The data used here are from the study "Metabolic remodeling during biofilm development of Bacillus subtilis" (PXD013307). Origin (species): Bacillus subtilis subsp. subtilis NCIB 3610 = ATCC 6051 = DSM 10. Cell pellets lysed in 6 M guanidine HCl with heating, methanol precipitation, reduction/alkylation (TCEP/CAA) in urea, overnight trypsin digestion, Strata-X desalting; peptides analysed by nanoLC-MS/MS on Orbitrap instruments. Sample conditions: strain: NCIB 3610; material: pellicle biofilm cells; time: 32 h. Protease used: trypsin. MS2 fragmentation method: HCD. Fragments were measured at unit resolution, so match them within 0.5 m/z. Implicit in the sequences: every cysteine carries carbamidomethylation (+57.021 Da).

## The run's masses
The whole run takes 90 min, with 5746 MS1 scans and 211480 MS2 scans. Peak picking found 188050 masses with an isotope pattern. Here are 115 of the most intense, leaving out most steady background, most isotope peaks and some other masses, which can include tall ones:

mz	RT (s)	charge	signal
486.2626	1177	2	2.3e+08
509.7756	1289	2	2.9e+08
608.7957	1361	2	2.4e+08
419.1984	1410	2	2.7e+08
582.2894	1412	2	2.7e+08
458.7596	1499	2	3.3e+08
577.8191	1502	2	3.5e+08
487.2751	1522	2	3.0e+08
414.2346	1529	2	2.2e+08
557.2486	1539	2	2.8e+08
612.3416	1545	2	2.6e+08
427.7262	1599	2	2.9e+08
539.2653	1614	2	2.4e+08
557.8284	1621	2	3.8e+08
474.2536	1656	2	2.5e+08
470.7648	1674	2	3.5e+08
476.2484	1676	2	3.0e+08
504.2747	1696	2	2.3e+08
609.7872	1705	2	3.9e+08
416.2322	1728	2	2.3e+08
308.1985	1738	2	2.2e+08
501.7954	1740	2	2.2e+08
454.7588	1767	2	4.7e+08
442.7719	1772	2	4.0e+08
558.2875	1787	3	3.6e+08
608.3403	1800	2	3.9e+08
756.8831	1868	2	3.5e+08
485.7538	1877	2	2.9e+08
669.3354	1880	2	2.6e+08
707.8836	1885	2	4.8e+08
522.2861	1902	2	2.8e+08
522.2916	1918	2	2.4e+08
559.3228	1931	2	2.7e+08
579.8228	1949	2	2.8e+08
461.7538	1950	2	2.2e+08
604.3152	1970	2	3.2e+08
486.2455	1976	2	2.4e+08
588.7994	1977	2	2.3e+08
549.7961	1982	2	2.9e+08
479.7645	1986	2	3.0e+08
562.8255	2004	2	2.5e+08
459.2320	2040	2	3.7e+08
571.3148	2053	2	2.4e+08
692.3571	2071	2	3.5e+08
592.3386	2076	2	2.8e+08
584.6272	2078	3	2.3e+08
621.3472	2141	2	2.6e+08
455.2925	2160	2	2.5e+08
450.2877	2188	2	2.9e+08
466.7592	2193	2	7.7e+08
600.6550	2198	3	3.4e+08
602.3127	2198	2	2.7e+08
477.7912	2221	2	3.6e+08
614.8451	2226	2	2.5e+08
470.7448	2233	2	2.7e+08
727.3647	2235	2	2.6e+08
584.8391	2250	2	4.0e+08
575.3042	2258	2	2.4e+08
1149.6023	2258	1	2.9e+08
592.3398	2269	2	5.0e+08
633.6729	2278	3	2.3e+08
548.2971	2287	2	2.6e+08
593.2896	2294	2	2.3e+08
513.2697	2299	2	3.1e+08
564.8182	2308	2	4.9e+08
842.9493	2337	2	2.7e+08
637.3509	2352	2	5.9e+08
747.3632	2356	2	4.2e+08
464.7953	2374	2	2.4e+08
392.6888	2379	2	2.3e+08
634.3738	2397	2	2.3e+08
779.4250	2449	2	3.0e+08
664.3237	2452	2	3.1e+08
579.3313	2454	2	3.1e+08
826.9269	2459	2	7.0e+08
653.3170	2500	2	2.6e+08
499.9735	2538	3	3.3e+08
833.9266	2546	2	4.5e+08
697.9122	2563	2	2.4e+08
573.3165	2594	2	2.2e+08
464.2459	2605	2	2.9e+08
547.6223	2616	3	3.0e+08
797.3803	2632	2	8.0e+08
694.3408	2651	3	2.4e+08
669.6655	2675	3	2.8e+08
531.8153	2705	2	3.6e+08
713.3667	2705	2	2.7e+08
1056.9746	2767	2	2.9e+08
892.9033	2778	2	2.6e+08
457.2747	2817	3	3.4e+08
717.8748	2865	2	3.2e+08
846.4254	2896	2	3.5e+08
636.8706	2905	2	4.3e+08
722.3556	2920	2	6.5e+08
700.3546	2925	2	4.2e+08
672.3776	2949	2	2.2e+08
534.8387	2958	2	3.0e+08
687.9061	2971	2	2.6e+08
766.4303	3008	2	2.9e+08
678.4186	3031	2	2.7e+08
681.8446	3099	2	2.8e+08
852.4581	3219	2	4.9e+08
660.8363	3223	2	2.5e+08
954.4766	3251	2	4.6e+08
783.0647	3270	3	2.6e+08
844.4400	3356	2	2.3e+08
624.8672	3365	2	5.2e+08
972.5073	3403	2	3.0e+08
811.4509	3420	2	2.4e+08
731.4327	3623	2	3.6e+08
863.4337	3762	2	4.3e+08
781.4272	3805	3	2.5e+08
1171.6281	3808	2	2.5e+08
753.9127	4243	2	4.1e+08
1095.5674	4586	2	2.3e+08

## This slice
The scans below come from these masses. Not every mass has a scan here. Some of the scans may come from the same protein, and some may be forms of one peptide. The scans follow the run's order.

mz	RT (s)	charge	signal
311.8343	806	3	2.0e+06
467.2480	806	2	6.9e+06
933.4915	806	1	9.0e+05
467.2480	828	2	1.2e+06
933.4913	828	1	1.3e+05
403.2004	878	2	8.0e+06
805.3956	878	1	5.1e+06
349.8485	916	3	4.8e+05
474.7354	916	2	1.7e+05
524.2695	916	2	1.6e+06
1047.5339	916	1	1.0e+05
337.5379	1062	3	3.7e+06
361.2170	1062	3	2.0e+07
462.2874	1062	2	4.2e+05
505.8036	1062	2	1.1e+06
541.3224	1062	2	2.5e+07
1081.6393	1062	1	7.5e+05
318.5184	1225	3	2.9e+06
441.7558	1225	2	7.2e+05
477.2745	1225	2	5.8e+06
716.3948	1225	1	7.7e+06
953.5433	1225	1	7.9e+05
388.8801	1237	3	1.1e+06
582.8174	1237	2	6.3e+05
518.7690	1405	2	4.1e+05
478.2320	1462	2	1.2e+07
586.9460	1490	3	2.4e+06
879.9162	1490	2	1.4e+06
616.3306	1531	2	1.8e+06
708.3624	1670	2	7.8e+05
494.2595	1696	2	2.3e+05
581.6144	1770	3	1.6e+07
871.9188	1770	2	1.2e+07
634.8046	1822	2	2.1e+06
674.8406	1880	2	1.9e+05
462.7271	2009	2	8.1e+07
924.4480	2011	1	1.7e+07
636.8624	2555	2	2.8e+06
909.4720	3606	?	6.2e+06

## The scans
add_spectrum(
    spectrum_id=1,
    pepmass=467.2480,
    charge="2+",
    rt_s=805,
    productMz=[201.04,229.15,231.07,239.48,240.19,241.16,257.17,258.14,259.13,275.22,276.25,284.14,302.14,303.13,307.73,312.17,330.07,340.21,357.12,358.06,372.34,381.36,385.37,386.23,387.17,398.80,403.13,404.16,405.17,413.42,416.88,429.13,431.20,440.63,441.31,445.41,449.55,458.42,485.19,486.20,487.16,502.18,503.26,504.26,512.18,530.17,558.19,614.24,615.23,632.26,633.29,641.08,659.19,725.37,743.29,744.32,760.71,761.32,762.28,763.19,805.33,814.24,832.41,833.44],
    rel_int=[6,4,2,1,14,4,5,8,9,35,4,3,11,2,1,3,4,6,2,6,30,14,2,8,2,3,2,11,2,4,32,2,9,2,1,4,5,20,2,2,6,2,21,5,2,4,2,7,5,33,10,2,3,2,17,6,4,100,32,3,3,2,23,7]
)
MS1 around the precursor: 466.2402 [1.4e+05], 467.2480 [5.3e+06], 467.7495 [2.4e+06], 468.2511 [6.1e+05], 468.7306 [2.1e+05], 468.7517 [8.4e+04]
Sequences that fit:
1. TAEEVEKK (prob. 99%)
Labelled peaks: 257.17 [y2-H2O], 258.14 [y2-NH3], 275.22 [y2], 284.14 [b3-H2O], 302.14 [b3], 372.34 [y6-H2O^2+], 381.36 [y6^2+], 386.23 [y3-H2O], 404.16 [y3], 405.17 [y3 13C], 416.88 [y7^2+], 431.20 [b4], 458.42 [parent-H2O^2+], 503.26 [y4], 504.26 [y4 13C], 512.18 [b5-H2O], 530.17 [b5], 614.24 [y5-H2O], 632.26 [y5], 633.29 [y5 13C], 659.19 [b6], 743.29 [y6-H2O], 761.32 [y6], 762.28 [y6 13C], 832.41 [y7], 833.44 [y7 13C]

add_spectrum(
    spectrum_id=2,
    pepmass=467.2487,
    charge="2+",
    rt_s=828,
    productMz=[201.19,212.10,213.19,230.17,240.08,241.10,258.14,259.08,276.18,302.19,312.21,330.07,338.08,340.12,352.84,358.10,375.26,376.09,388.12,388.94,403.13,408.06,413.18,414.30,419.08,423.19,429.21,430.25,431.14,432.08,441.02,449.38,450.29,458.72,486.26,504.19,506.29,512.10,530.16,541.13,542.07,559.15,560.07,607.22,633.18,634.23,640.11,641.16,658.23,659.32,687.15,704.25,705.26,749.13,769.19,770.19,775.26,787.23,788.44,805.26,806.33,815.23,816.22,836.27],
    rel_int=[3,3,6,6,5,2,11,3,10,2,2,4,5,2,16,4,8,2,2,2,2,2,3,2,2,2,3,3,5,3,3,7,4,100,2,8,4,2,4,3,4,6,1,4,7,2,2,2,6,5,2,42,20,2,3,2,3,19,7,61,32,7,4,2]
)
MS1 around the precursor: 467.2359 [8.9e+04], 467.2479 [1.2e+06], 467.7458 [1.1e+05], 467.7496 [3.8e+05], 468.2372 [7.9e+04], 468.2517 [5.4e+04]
Sequences that fit:
1. KTAEEVEK (prob. 99%)
Labelled peaks: 212.10 [b2-H2O], 230.17 [b2], 258.14 [y2-H2O], 276.18 [y2], 352.84 [y6^2+], 358.10 [y3-NH3], 375.26 [y3], 376.09 [y3 13C], 413.18 [b4-NH3], 486.26 [y4-H2O], 504.19 [y4], 541.13 [b5-H2O], 542.07 [b5-NH3], 559.15 [b5], 560.07 [b5 13C], 633.18 [y5], 634.23 [y5 13C], 658.23 [b6], 704.25 [y6], 705.26 [y6 13C], 769.19 [b7-H2O], 787.23 [b7], 805.26 [y7], 806.33 [y7 13C]

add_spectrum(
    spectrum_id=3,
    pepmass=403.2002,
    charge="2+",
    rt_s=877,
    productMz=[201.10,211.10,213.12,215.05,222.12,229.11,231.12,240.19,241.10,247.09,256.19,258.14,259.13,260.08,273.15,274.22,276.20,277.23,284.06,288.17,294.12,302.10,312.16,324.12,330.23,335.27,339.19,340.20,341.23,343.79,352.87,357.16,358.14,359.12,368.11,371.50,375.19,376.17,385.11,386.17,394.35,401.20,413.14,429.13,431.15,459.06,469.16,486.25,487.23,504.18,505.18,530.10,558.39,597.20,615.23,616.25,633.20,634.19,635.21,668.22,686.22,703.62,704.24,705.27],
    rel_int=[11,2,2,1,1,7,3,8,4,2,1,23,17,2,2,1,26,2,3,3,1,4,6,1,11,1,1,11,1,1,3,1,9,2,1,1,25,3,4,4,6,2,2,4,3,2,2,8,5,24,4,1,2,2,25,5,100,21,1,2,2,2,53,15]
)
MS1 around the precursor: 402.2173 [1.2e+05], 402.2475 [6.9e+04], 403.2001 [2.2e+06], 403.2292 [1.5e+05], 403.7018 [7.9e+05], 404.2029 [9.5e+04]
Relative to scan 1, the neutral mass is about 128.10 Da lighter. Recurring here: scan 1's b3 and b4. Shifted by that mass: scan 1's y3 to 276.20 (y2 here), y4 to 375.19 (y3 here), y5 to 504.18 (y4 here), y6 to 633.20 (y5 here), y7 to 704.24 (y6 here).
Sequences that fit:
1. TAEEVEK (prob. 99%)
Labelled peaks: 258.14 [y2-H2O], 276.20 [y2], 284.06 [b3-H2O], 302.10 [b3], 358.14 [y3-NH3], 359.12 [y3-NH3 13C], 375.19 [y3], 376.17 [y3 13C], 431.15 [b4], 486.25 [y4-H2O], 504.18 [y4], 505.18 [y4 13C], 615.23 [y5-H2O], 633.20 [y5], 634.19 [y5 13C], 704.24 [y6], 705.27 [y6 13C]

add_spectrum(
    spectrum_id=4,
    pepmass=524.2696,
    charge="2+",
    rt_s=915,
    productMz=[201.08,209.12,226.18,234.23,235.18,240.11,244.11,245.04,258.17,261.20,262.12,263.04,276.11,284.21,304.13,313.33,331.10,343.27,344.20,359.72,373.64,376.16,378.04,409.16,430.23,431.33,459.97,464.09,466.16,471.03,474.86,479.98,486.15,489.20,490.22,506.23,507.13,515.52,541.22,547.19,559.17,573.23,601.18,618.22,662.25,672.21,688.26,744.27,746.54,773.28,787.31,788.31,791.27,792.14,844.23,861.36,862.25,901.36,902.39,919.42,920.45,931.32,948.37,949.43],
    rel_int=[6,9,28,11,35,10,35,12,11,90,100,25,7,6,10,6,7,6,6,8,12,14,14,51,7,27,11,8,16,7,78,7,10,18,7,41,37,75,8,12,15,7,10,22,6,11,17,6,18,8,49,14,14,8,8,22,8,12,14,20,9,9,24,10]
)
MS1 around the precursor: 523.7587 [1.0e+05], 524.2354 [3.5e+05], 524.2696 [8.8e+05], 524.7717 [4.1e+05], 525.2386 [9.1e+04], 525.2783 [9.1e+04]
Sequences that fit:
1. VSDKEIDNK (prob. 99%)
Labelled peaks: 261.20 [y2], 373.64 [y6^2+], 376.16 [y3], 430.23 [b4], 431.33 [y7^2+], 474.86 [y8^2+], 489.20 [y4], 490.22 [y4 13C], 515.52 [parent-H2O^2+], 541.22 [b5-H2O], 559.17 [b5], 601.18 [y5-NH3], 618.22 [y5], 672.21 [b6], 787.31 [b7], 788.31 [b7 13C], 861.36 [y7], 862.25 [y7 13C], 901.36 [b8], 931.32 [y8-NH3], 948.37 [y8], 949.43 [y8 13C]

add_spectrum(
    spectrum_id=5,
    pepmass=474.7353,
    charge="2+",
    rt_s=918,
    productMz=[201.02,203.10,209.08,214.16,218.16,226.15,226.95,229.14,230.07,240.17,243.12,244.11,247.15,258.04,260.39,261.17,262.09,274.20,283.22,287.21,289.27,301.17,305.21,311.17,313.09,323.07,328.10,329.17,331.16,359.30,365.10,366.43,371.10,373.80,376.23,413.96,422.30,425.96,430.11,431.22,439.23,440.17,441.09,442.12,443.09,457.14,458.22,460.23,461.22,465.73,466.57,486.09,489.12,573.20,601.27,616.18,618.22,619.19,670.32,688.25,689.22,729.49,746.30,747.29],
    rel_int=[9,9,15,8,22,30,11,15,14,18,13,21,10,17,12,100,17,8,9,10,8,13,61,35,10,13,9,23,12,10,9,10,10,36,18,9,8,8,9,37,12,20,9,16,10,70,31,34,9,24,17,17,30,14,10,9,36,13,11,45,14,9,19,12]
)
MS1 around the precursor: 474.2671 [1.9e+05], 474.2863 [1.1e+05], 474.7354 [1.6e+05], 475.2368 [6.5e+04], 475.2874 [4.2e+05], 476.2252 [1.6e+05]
Compared with scan 4, the neutral mass is about 99.07 Da lighter. The two peak together, so the shorter may have broken off the longer in the ion source. Recurring here: scan 4's y2, y3, y4, y5, y6^2+ and y7^2+. Shifted by that mass: that scan's b4 to 331.16 (b3 here), b5 to 460.23 (b4 here), b6 to 573.20 (b5 here), b7 to 688.25 (b6 here).
Sequences that fit:
1. SDKEIDNK (prob. 99%)
Labelled peaks: 203.10 [b2], 243.12 [y2-H2O], 261.17 [y2], 313.09 [b3-H2O], 331.16 [b3], 373.80 [y6^2+], 376.23 [y3], 431.22 [y7^2+], 442.12 [b4-H2O], 460.23 [b4], 461.22 [b4 13C], 465.73 [parent-H2O^2+], 489.12 [y4], 573.20 [b5], 618.22 [y5], 619.19 [y5 13C], 670.32 [b6-H2O], 688.25 [b6], 689.22 [b6 13C], 746.30 [y6], 747.29 [y6 13C]

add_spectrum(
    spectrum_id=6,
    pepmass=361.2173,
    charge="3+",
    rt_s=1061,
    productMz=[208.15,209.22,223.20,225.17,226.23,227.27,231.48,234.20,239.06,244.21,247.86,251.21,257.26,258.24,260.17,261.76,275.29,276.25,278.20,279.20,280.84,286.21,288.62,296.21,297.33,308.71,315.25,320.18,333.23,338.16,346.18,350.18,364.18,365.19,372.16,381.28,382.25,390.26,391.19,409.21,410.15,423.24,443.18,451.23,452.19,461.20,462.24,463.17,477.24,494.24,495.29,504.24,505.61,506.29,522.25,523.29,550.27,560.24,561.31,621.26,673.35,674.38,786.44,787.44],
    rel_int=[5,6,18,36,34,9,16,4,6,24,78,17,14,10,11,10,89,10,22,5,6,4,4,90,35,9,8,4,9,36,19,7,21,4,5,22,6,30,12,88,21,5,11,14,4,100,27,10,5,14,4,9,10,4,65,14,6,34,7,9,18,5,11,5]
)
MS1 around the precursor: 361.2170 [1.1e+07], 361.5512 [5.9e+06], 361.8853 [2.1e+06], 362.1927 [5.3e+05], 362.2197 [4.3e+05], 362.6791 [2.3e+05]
Sequences that fit:
1. ASHILVADKK (prob. 99%)
Labelled peaks: 225.17 [y6^3+], 261.76 [b5^2+], 275.29 [y2], 278.20 [b3-H2O], 280.84 [y5^2+], 296.21 [b3], 308.71 [y8^3+], 372.16 [y3-H2O], 390.26 [y3], 409.21 [b4], 410.15 [b4 13C], 443.18 [y4-H2O], 461.20 [y4], 504.24 [b5-H2O], 522.25 [b5], 523.29 [b5 13C], 560.24 [y5], 561.31 [y5 13C], 621.26 [b6], 673.35 [y6], 786.44 [y7], 787.44 [y7 13C]

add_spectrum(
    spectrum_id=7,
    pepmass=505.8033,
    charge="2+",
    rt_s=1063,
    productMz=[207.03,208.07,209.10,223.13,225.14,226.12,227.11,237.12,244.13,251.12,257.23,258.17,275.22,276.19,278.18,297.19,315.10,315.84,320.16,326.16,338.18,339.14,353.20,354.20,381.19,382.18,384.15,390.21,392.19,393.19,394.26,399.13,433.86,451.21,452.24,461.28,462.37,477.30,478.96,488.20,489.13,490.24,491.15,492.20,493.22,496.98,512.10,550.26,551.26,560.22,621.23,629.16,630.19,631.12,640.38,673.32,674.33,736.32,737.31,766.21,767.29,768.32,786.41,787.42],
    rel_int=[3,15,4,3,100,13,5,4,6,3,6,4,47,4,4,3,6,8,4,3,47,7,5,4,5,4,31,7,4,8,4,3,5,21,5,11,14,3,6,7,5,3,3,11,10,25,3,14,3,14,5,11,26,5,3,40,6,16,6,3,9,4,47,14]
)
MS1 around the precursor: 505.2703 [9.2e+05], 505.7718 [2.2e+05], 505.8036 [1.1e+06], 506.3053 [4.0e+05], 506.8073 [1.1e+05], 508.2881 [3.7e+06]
Compared with scan 6, the neutral mass is about 71.04 Da lighter. The two peak together, so the shorter may have broken off the longer in the ion source. Recurring here: scan 6's y2, y3, y4, y5, y6 and y7. Shifted by that mass: scan 6's b3 to 225.14 (b2 here), b4 to 338.18 (b3 here), b5 to 451.21 (b4 here), b6 to 550.26 (b5 here).
Sequences that fit:
1. SHILVADKK (prob. 99%)
Labelled peaks: 207.03 [b2-H2O], 225.14 [b2], 257.23 [y2-H2O], 275.22 [y2], 320.16 [b3-H2O], 338.18 [b3], 390.21 [y3], 451.21 [b4], 452.24 [b4 13C], 461.28 [y4], 462.37 [y8^2+], 496.98 [parent-H2O^2+], 550.26 [b5], 551.26 [b5 13C], 560.22 [y5], 621.23 [b6], 673.32 [y6], 674.33 [y6 13C], 736.32 [b7], 737.31 [b7 13C], 786.41 [y7], 787.42 [y7 13C]

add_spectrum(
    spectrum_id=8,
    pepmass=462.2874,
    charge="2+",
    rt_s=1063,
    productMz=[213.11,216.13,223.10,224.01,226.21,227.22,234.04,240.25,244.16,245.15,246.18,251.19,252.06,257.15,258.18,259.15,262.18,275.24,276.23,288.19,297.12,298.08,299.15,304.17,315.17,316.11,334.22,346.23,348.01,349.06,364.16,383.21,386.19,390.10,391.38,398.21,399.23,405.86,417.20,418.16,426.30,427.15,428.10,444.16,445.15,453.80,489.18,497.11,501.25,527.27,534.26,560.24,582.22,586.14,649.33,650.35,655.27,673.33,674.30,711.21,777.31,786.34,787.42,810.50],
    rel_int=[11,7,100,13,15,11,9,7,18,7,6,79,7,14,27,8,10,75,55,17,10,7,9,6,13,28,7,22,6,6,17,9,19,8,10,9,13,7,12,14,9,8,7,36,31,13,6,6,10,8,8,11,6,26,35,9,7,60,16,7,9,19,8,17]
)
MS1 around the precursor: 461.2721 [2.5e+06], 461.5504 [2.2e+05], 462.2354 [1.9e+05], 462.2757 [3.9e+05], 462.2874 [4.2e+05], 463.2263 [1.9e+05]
Against scan 7, the neutral mass is about 87.03 Da lighter. The two peak together, so the shorter may have broken off the longer in the ion source. Shared peaks include scan 7's y2, y3, y5, y6 and y7. Moved by the same mass: that scan's b3 to 251.19 (b2 here), b4 to 364.16 (b3 here), b6 to 534.26 (b5 here), b7 to 649.33 (b6 here).
Sequences that fit:
1. HILVADKK (prob. 99%)
Labelled peaks: 223.10 [a2], 251.19 [b2], 257.15 [y2-H2O], 258.18 [y2-NH3], 275.24 [y2], 346.23 [b3-H2O], 364.16 [b3], 390.10 [y3], 534.26 [b5], 560.24 [y5], 649.33 [b6], 650.35 [b6 13C], 655.27 [y6-H2O], 673.33 [y6], 674.30 [y6 13C], 777.31 [b7], 786.34 [y7], 787.42 [y7 13C]

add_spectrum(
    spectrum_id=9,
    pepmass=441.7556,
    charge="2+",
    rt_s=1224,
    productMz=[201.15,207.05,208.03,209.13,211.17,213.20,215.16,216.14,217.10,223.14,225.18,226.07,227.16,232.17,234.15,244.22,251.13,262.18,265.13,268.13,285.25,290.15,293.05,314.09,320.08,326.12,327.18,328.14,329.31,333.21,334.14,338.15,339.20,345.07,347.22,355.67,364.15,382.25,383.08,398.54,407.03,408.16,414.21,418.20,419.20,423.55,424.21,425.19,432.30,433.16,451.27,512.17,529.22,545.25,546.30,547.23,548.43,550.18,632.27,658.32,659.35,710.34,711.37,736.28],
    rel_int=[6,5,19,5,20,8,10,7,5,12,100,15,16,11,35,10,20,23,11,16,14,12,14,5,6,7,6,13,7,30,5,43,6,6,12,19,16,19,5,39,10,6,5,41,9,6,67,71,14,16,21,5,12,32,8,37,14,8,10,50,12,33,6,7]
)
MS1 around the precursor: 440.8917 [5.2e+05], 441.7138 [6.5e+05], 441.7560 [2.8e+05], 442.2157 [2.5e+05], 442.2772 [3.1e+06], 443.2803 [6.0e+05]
Relative to scan 7, the neutral mass is about 128.10 Da lighter. Recurring here: that scan's b2, b3, b4 and b7. Shifted by that mass: scan 7's y3 to 262.18 (y2 here), y4 to 333.21 (y3 here), y5 to 432.30 (y4 here), y6 to 545.25 (y5 here), y7 to 658.32 (y6 here).
Sequences that fit:
1. SHILVADK (prob. 99%)
Labelled peaks: 207.05 [b2-H2O], 225.18 [b2], 262.18 [y2], 320.08 [b3-H2O], 333.21 [y3], 338.15 [b3], 398.54 [y7^2+], 414.21 [y4-H2O], 432.30 [y4], 451.27 [b4], 545.25 [y5], 546.30 [y5 13C], 658.32 [y6], 659.35 [y6 13C], 736.28 [b7]

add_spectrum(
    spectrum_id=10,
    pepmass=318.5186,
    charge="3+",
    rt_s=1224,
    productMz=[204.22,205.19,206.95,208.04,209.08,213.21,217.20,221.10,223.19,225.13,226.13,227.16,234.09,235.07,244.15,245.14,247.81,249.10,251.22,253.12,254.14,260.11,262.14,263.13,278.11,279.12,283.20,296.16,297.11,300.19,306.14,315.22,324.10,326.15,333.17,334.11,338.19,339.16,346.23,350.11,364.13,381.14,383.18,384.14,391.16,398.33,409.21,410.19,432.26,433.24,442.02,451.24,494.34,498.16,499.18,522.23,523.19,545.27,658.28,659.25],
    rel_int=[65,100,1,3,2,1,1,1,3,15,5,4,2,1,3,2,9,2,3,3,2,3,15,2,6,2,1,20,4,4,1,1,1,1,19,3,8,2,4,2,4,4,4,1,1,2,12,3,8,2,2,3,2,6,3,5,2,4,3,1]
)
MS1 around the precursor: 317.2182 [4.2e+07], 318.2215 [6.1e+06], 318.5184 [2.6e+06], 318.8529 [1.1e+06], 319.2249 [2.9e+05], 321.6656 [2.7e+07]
Against scan 9, the neutral mass is about 71.04 Da heavier. The two peak together, so the shorter may have broken off the longer in the ion source. Recurring here: that scan's y2, y3, y4, y5 and y7^2+. Moved by the same mass: scan 9's b2 to 296.16 (b3 here), b3 to 409.21 (b4 here), b4 to 522.23 (b5 here).
Sequences that fit:
1. ASHILVADK (prob. 99%)
Labelled peaks: 205.19 [b4^2+], 244.15 [y2-H2O], 262.14 [y2], 278.11 [b3-H2O], 296.16 [b3], 333.17 [y3], 398.33 [y7^2+], 409.21 [b4], 410.19 [b4 13C], 432.26 [y4], 433.24 [y4 13C], 522.23 [b5], 523.19 [b5 13C], 545.27 [y5]

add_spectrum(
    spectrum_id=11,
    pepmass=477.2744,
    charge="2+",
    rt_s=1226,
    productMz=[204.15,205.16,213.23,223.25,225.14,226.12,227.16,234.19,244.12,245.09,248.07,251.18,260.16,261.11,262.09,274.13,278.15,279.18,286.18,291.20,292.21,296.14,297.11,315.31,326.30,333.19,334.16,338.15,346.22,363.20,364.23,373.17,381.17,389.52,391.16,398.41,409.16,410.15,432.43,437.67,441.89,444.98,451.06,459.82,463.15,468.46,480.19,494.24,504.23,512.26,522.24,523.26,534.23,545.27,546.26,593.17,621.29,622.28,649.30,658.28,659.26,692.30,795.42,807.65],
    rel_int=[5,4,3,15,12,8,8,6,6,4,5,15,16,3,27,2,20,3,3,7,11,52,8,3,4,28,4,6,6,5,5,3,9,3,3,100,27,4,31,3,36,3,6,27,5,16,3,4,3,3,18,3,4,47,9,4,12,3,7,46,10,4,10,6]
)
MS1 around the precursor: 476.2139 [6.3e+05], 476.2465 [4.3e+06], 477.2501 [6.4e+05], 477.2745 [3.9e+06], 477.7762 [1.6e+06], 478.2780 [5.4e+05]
Same neutral mass as scan 10, at another charge and at about the same time. Shared peaks include scan 10's b3, b4, b5, y2, y3, y5 and y7^2+.
Sequences that fit:
1. ASHILVADK (prob. 99%)
Labelled peaks: 244.12 [y2-H2O], 262.09 [y2], 278.15 [b3-H2O], 296.14 [b3], 333.19 [y3], 381.17 [a4], 391.16 [b4-H2O], 398.41 [y7^2+], 409.16 [b4], 410.15 [b4 13C], 441.89 [y8^2+], 468.46 [parent-H2O^2+], 494.24 [a5], 504.23 [b5-H2O], 522.24 [b5], 523.26 [b5 13C], 545.27 [y5], 546.26 [y5 13C], 621.29 [b6], 622.28 [b6 13C], 658.28 [y6], 659.26 [y6 13C], 692.30 [b7], 795.42 [y7]

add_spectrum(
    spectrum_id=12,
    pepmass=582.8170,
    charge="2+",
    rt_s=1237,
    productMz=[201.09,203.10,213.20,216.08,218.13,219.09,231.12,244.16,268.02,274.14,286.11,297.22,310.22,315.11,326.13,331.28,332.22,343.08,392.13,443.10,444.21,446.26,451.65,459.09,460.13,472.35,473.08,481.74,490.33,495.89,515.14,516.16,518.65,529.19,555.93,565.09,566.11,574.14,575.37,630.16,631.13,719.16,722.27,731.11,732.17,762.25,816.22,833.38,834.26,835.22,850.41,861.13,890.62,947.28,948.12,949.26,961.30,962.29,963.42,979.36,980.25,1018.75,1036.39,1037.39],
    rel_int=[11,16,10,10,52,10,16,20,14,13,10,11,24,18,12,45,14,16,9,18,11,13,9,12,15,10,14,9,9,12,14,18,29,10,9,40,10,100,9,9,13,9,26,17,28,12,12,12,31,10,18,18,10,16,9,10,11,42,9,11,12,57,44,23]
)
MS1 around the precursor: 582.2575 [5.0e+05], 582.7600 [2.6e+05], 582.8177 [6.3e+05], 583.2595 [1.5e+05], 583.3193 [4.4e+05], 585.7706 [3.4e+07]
Sequences that fit:
1. KGEKFEDLAK (prob. 99%)
Labelled peaks: 201.09 [y2-NH3], 218.13 [y2], 297.22 [b3-H2O], 315.11 [b3], 331.28 [y3], 443.10 [b4], 446.26 [y4], 490.33 [y8^2+], 518.65 [y9^2+], 574.14 [parent-H2O^2+], 719.16 [b6], 722.27 [y6], 816.22 [b7-H2O], 833.38 [y7-NH3], 834.26 [b7], 835.22 [b7 13C], 850.41 [y7], 947.28 [b8], 948.12 [b8 13C], 979.36 [y8], 1036.39 [y9], 1037.39 [y9 13C]

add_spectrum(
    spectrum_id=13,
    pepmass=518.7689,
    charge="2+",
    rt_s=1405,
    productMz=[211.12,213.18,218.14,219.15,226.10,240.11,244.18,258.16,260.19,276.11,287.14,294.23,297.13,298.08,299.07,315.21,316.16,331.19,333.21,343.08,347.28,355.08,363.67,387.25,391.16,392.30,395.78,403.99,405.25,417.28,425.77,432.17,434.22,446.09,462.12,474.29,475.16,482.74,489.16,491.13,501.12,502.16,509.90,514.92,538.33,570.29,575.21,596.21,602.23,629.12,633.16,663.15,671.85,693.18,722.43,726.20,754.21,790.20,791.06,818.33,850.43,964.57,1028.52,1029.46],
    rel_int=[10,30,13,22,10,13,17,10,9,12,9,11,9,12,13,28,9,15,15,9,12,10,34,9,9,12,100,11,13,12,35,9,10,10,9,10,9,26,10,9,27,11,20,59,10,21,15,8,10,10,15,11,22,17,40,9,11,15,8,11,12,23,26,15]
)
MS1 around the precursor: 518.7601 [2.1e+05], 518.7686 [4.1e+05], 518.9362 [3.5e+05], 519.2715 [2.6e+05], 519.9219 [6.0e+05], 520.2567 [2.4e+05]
Compared with scan 12, this peptide measures about 128.10 Da lighter. Recurring here: that scan's y2, y3, y6 and y7. Shifted by that mass: that scan's b4 to 315.21 (b3 here).
Sequences that fit:
1. GEKFEDLAK (prob. 99%)
Labelled peaks: 218.14 [y2], 287.14 [a3], 297.13 [b3-H2O], 298.08 [b3-NH3], 315.21 [b3], 331.19 [y3], 425.77 [y7^2+], 462.12 [b4], 509.90 [parent-H2O^2+], 575.21 [y5], 722.43 [y6], 850.43 [y7]

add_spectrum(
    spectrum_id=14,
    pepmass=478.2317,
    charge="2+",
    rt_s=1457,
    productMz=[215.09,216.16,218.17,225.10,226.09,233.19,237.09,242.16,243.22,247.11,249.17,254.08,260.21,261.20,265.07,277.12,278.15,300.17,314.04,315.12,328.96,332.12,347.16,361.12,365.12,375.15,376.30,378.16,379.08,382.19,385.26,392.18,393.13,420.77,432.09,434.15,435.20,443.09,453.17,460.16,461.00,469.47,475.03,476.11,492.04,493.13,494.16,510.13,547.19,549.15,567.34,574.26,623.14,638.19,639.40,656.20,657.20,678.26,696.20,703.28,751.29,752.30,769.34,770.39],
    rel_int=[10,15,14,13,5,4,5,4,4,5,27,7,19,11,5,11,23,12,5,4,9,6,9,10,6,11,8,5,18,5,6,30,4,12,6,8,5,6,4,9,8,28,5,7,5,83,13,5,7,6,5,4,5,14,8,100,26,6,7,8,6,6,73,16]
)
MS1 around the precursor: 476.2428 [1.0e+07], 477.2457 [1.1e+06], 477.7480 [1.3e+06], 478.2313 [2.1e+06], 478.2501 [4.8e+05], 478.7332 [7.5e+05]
Sequences that fit:
1. GELYTNMK (prob. 99%)
Labelled peaks: 247.11 [y4^2+], 278.15 [y2], 300.17 [b3], 375.15 [y3-NH3], 392.18 [y3], 393.13 [y3 13C], 469.47 [parent-H2O^2+], 493.13 [y4], 494.16 [y4 13C], 656.20 [y5], 657.20 [y5 13C], 678.26 [b6], 751.29 [y6-H2O], 769.34 [y6], 770.39 [y6 13C]

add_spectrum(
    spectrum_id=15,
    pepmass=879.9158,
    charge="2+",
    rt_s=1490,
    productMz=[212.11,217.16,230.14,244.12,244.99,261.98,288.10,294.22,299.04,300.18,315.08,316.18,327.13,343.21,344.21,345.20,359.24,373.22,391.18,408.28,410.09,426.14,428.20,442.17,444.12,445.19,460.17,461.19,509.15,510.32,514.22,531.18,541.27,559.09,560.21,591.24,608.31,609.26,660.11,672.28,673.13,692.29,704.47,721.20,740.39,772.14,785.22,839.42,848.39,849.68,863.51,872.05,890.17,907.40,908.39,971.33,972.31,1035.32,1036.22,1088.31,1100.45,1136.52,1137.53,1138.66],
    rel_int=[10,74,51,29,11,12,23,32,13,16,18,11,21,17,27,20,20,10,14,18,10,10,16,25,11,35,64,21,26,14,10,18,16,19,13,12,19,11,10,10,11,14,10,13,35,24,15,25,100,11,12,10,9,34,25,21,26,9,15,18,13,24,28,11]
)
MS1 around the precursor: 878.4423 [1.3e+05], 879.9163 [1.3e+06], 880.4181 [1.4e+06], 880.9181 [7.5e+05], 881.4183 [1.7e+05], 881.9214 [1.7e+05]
Sequences that fit:
1. TDAGDVTKGELYTNM[+15.9949]K (prob. 99%)
Labelled peaks: 217.16 [b2], 288.10 [b3], 294.22 [y2], 327.13 [b4-H2O], 391.18 [y3-NH3], 408.28 [y3], 442.17 [b5-H2O], 460.17 [b5], 461.19 [b5 13C], 509.15 [y4], 531.18 [a6], 541.27 [b6-H2O], 559.09 [b6], 660.11 [b7], 672.28 [y5], 772.14 [y14^2+], 785.22 [y6], 971.33 [y8]

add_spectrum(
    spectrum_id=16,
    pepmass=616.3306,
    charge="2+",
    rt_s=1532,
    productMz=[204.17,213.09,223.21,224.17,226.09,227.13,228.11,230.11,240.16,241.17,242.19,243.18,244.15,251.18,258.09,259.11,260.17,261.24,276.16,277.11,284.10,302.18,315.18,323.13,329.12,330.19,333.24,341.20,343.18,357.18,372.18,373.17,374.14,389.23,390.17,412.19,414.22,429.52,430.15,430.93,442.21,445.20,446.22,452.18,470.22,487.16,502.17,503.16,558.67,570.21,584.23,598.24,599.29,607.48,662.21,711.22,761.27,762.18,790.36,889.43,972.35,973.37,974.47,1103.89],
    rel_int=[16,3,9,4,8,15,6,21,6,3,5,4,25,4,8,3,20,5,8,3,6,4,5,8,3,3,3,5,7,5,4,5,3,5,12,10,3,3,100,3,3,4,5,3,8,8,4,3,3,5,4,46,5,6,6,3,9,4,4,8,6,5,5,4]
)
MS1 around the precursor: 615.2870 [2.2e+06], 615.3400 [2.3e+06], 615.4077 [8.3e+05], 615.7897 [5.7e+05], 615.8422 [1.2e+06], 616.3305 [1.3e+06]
Sequences that fit:
1. DNIKVTDADIK (prob. 99%)
Labelled peaks: 213.09 [b2-NH3], 230.11 [b2], 242.19 [y2-H2O], 260.17 [y2], 315.18 [a3], 343.18 [b3], 357.18 [y3-H2O], 446.22 [y4], 570.21 [b5], 662.21 [y6], 761.27 [y7], 762.18 [y7 13C], 889.43 [y8], 972.35 [b9], 973.37 [b9 13C]

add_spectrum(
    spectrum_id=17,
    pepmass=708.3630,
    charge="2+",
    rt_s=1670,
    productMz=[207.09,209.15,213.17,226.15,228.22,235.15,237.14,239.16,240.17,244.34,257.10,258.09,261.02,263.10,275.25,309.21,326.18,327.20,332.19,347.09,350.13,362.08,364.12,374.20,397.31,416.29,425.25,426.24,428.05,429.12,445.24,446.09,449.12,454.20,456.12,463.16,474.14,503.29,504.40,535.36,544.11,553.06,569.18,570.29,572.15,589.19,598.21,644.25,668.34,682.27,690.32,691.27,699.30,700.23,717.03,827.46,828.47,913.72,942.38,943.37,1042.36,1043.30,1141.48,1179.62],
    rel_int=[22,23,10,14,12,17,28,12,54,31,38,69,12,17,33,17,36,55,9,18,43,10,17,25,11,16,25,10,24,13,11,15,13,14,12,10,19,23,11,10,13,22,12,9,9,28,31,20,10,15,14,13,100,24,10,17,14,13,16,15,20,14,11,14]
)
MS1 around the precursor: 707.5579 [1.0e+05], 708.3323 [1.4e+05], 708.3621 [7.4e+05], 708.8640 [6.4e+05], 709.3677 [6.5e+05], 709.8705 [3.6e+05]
Sequences that fit: no peptide assigned

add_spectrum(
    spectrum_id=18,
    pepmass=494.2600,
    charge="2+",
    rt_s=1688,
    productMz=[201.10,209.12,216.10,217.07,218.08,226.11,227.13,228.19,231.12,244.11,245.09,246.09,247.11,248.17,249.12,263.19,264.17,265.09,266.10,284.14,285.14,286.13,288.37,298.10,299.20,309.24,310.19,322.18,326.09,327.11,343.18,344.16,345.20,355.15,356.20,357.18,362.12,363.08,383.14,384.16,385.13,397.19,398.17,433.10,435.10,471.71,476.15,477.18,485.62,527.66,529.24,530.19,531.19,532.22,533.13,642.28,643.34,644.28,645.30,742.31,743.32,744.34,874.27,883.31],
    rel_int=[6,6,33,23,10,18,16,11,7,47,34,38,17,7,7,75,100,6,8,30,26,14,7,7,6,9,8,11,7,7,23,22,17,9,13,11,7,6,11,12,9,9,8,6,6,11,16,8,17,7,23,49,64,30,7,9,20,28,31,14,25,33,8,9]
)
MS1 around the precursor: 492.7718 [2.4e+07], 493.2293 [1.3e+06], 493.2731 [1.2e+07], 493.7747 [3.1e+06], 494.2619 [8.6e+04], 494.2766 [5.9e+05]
Sequences that fit:
1. TNEVSNPVK (prob. 30%)
2. something else (prob. 70%)
Labelled peaks: 216.10 [b2], 246.09 [y2], 322.18 [y6^2+], 326.09 [y3-NH3], 343.18 [y3], 531.19 [b5], 532.22 [b5 13C], 643.34 [y6], 645.30 [b6], 742.31 [b7]

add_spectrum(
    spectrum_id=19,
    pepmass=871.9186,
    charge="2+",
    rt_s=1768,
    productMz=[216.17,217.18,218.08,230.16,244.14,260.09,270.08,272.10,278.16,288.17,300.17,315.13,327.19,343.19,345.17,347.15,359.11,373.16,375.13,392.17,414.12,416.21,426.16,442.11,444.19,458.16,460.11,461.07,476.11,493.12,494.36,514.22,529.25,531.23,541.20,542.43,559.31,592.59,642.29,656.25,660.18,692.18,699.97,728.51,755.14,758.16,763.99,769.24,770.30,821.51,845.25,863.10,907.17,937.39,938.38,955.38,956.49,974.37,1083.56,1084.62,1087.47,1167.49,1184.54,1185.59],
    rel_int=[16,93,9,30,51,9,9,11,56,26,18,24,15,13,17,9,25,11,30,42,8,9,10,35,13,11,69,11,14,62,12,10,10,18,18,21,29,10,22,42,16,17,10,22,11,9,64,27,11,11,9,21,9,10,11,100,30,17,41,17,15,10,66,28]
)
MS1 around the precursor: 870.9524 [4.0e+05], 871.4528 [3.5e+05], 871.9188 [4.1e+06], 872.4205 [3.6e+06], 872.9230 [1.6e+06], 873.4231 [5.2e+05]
Compared with scan 15, this peptide measures about 15.99 Da lighter. Recurring here: scan 15's b2, b3, b5, b6 and b7. Shifted by that mass: scan 15's y2 to 278.16, y3 to 392.17, y4 to 493.12, y5 to 656.25, y6 to 769.24.
Sequences that fit:
1. TDAGDVTKGELYTNMK (prob. 99%)
Labelled peaks: 217.18 [b2], 260.09 [a3 or y2-H2O], 270.08 [b3-H2O], 278.16 [y2], 288.17 [b3], 327.19 [b4-H2O], 345.17 [b4], 375.13 [y3-NH3], 392.17 [y3], 442.11 [b5-H2O], 460.11 [b5], 461.07 [b5 13C], 493.12 [y4], 531.23 [a6], 541.20 [b6-H2O], 542.43 [y9^2+], 559.31 [b6], 642.29 [b7-H2O or y11^2+], 656.25 [y5], 660.18 [b7], 699.97 [y12^2+], 728.51 [y13^2+], 763.99 [y14^2+], 769.24 [y6], 821.51 [y15^2+], 845.25 [b9], 863.10 [parent-H2O^2+], 937.39 [y8-H2O], 938.38 [y8-NH3], 955.38 [y8], 956.49 [y8 13C], 974.37 [b10], 1083.56 [y9], 1084.62 [y9 13C], 1087.47 [b11], 1167.49 [y10-NH3], 1184.54 [y10], 1185.59 [y10 13C]

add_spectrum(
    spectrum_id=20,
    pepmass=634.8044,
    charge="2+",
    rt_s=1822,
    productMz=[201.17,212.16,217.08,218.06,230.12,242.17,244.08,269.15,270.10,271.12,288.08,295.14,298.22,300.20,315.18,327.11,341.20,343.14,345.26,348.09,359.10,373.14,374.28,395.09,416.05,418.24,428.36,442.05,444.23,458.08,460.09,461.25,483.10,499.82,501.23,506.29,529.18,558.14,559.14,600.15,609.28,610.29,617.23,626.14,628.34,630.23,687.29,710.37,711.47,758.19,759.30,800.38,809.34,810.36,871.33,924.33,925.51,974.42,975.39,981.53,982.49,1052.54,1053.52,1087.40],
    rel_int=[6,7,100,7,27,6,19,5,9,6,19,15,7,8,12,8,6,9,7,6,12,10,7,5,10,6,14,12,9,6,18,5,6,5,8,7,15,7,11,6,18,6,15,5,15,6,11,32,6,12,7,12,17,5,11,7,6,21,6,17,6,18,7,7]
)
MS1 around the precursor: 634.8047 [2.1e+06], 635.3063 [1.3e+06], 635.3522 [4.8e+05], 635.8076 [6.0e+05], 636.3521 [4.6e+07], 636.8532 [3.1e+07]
Relative to scan 19, this peptide measures about 474.23 Da lighter. Shared peaks include that scan's b2, b3, b4, b5, b6, b10 and b11. Moved by the same mass: that scan's y6 to 295.14 (y2 here), y9 to 609.28 (y5 here), y10 to 710.37 (y6 here).
Sequences that fit:
1. TDAGDVTKGELY (prob. 99%)
Labelled peaks: 217.08 [b2], 270.10 [b3-H2O], 288.08 [b3], 295.14 [y2], 327.11 [b4-H2O], 345.26 [b4], 442.05 [b5-H2O], 460.09 [b5], 461.25 [b5 13C], 559.14 [b6], 609.28 [y5], 610.29 [y5 13C], 710.37 [y6], 711.47 [y6 13C], 809.34 [y7], 810.36 [y7 13C], 974.42 [b10], 975.39 [b10 13C], 981.53 [y9], 982.49 [y9 13C], 1052.54 [y10], 1053.52 [y10 13C], 1087.40 [b11]

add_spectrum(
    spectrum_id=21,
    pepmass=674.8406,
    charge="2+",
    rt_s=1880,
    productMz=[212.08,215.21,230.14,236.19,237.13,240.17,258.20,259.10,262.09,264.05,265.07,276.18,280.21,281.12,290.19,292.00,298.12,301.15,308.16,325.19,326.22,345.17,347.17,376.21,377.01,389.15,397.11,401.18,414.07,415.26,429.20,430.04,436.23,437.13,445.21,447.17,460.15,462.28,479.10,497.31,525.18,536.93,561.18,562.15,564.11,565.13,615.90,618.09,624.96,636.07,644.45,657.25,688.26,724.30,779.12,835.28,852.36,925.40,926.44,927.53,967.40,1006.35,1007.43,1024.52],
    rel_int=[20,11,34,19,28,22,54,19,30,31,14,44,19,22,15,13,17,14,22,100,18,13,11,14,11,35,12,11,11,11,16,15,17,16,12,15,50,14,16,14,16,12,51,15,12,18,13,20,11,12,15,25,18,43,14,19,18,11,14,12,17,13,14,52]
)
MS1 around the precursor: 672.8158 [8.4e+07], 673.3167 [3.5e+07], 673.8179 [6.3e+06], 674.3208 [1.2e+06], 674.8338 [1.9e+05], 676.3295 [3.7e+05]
Sequences that fit:
1. T[-18.0106]QLGDQYTALEK (prob. 80%)
2. something else (prob. 20%)
Labelled peaks: 212.08 [b2], 276.18 [y2], 308.16 [b3-NH3], 325.19 [b3], 389.15 [y3], 460.15 [y4], 479.10 [b5-H2O], 497.31 [b5], 561.18 [y5], 562.15 [y5 13C], 724.30 [y6], 852.36 [y7], 967.40 [y8], 1007.43 [y9-NH3], 1024.52 [y9]

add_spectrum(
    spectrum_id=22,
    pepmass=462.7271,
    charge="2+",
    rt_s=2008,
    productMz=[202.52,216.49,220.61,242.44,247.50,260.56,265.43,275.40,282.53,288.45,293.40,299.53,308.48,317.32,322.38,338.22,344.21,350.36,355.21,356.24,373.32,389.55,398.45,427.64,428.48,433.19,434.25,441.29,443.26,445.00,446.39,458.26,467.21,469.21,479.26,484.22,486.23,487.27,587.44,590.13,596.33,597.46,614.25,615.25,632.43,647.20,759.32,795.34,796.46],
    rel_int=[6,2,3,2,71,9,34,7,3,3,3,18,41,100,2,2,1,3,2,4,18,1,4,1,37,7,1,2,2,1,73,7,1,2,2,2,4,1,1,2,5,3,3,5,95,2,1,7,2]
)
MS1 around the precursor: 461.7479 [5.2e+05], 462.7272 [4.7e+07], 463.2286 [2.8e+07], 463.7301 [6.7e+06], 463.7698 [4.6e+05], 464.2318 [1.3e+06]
Sequences that fit:
1. EYWEGLK (prob. 98%)
Labelled peaks: 260.56 [y2], 265.43 [a2], 299.53 [y3-H2O], 317.32 [y3], 398.45 [y6^2+], 446.39 [y4], 479.26 [b3], 632.43 [y5], 647.20 [b5-H2O], 795.34 [y6], 796.46 [y6 13C]

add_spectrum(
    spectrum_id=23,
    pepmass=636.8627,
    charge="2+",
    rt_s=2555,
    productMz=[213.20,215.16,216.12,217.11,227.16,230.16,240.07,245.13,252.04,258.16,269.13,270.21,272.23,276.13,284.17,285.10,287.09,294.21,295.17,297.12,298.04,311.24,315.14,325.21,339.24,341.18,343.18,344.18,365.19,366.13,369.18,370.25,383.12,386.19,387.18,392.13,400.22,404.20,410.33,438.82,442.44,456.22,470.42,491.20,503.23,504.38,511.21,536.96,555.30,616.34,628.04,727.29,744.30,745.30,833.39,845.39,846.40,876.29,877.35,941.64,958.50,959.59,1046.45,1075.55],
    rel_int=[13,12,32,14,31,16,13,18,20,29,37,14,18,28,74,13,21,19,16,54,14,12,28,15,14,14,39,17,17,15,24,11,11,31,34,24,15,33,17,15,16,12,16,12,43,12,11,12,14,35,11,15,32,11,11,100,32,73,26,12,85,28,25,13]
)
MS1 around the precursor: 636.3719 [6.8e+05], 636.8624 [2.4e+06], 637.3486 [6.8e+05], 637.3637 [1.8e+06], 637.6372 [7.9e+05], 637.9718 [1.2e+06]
Sequences that fit:
1. GASVLTQLVQEK (prob. 99%)
Labelled peaks: 216.12 [b3], 258.16 [y2-H2O], 276.13 [y2], 287.09 [a4], 297.12 [b4-H2O], 315.14 [b4], 386.19 [y3-H2O], 387.18 [y3-NH3], 400.22 [a5], 404.20 [y3], 503.23 [y4], 504.38 [y4 13C], 511.21 [b6-H2O], 616.34 [y5], 628.04 [parent-H2O^2+], 744.30 [y6], 745.30 [y6 13C], 845.39 [y7], 846.40 [y7 13C], 958.50 [y8], 959.59 [y8 13C]

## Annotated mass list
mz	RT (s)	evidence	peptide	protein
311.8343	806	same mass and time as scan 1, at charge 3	TAEEVEKK	prsA
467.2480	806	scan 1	TAEEVEKK	prsA
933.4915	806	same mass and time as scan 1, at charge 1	TAEEVEKK	prsA
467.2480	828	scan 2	KTAEEVEK	prsA
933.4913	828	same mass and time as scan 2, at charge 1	KTAEEVEK	prsA
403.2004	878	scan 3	TAEEVEK	prsA
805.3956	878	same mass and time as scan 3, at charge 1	TAEEVEK	prsA
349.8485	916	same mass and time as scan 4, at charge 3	VSDKEIDNK	prsA
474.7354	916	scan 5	SDKEIDNK	prsA
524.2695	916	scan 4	VSDKEIDNK	prsA
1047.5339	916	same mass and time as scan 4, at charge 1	VSDKEIDNK	prsA
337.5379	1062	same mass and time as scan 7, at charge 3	SHILVADKK	prsA
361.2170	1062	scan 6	ASHILVADKK	prsA
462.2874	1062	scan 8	HILVADKK	prsA
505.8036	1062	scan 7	SHILVADKK	prsA
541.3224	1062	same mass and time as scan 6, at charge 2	ASHILVADKK	prsA
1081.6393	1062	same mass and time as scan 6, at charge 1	ASHILVADKK	prsA
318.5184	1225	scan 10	ASHILVADK	prsA
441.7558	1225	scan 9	SHILVADK	prsA
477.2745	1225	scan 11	ASHILVADK	prsA
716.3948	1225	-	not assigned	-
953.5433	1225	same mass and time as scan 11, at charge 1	ASHILVADK	prsA
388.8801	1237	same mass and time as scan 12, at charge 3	KGEKFEDLAK	prsA
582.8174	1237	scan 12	KGEKFEDLAK	prsA
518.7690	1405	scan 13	GEKFEDLAK	prsA
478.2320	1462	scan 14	GELYTNMK	prsA
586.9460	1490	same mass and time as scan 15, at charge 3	TDAGDVTKGELYTNM[+15.9949]K	prsA
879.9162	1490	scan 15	TDAGDVTKGELYTNM[+15.9949]K	prsA
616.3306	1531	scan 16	DNIKVTDADIK	prsA
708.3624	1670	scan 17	not assigned	-
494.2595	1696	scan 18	TNEVSNPVK (only a guess)	a variant or close relative of prsA, if the peptide is right
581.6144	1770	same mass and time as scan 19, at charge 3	TDAGDVTKGELYTNMK	prsA
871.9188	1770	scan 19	TDAGDVTKGELYTNMK	prsA
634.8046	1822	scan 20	TDAGDVTKGELY	prsA
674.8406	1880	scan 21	T[-18.0106]QLGDQYTALEK (uncertain)	prsA, if the peptide is right
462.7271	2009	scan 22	EYWEGLK	prsA
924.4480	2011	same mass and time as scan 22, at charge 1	EYWEGLK	prsA
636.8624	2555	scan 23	GASVLTQLVQEK	prsA
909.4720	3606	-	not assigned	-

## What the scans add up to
- Scans 1, 2, 3, 4, 5, 6, 7, 8, 9, 10, 11, 12, 13, 14, 15, 16, 19, 20, 22 and 23: 18 peptides of Foldase protein PrsA (prsA, P24327). These scans cover residues 31-46, 50-61, 69-77, 117-134, 139-156 and 159-168 of its 292 residues. Scans 18 and 21 may belong here too.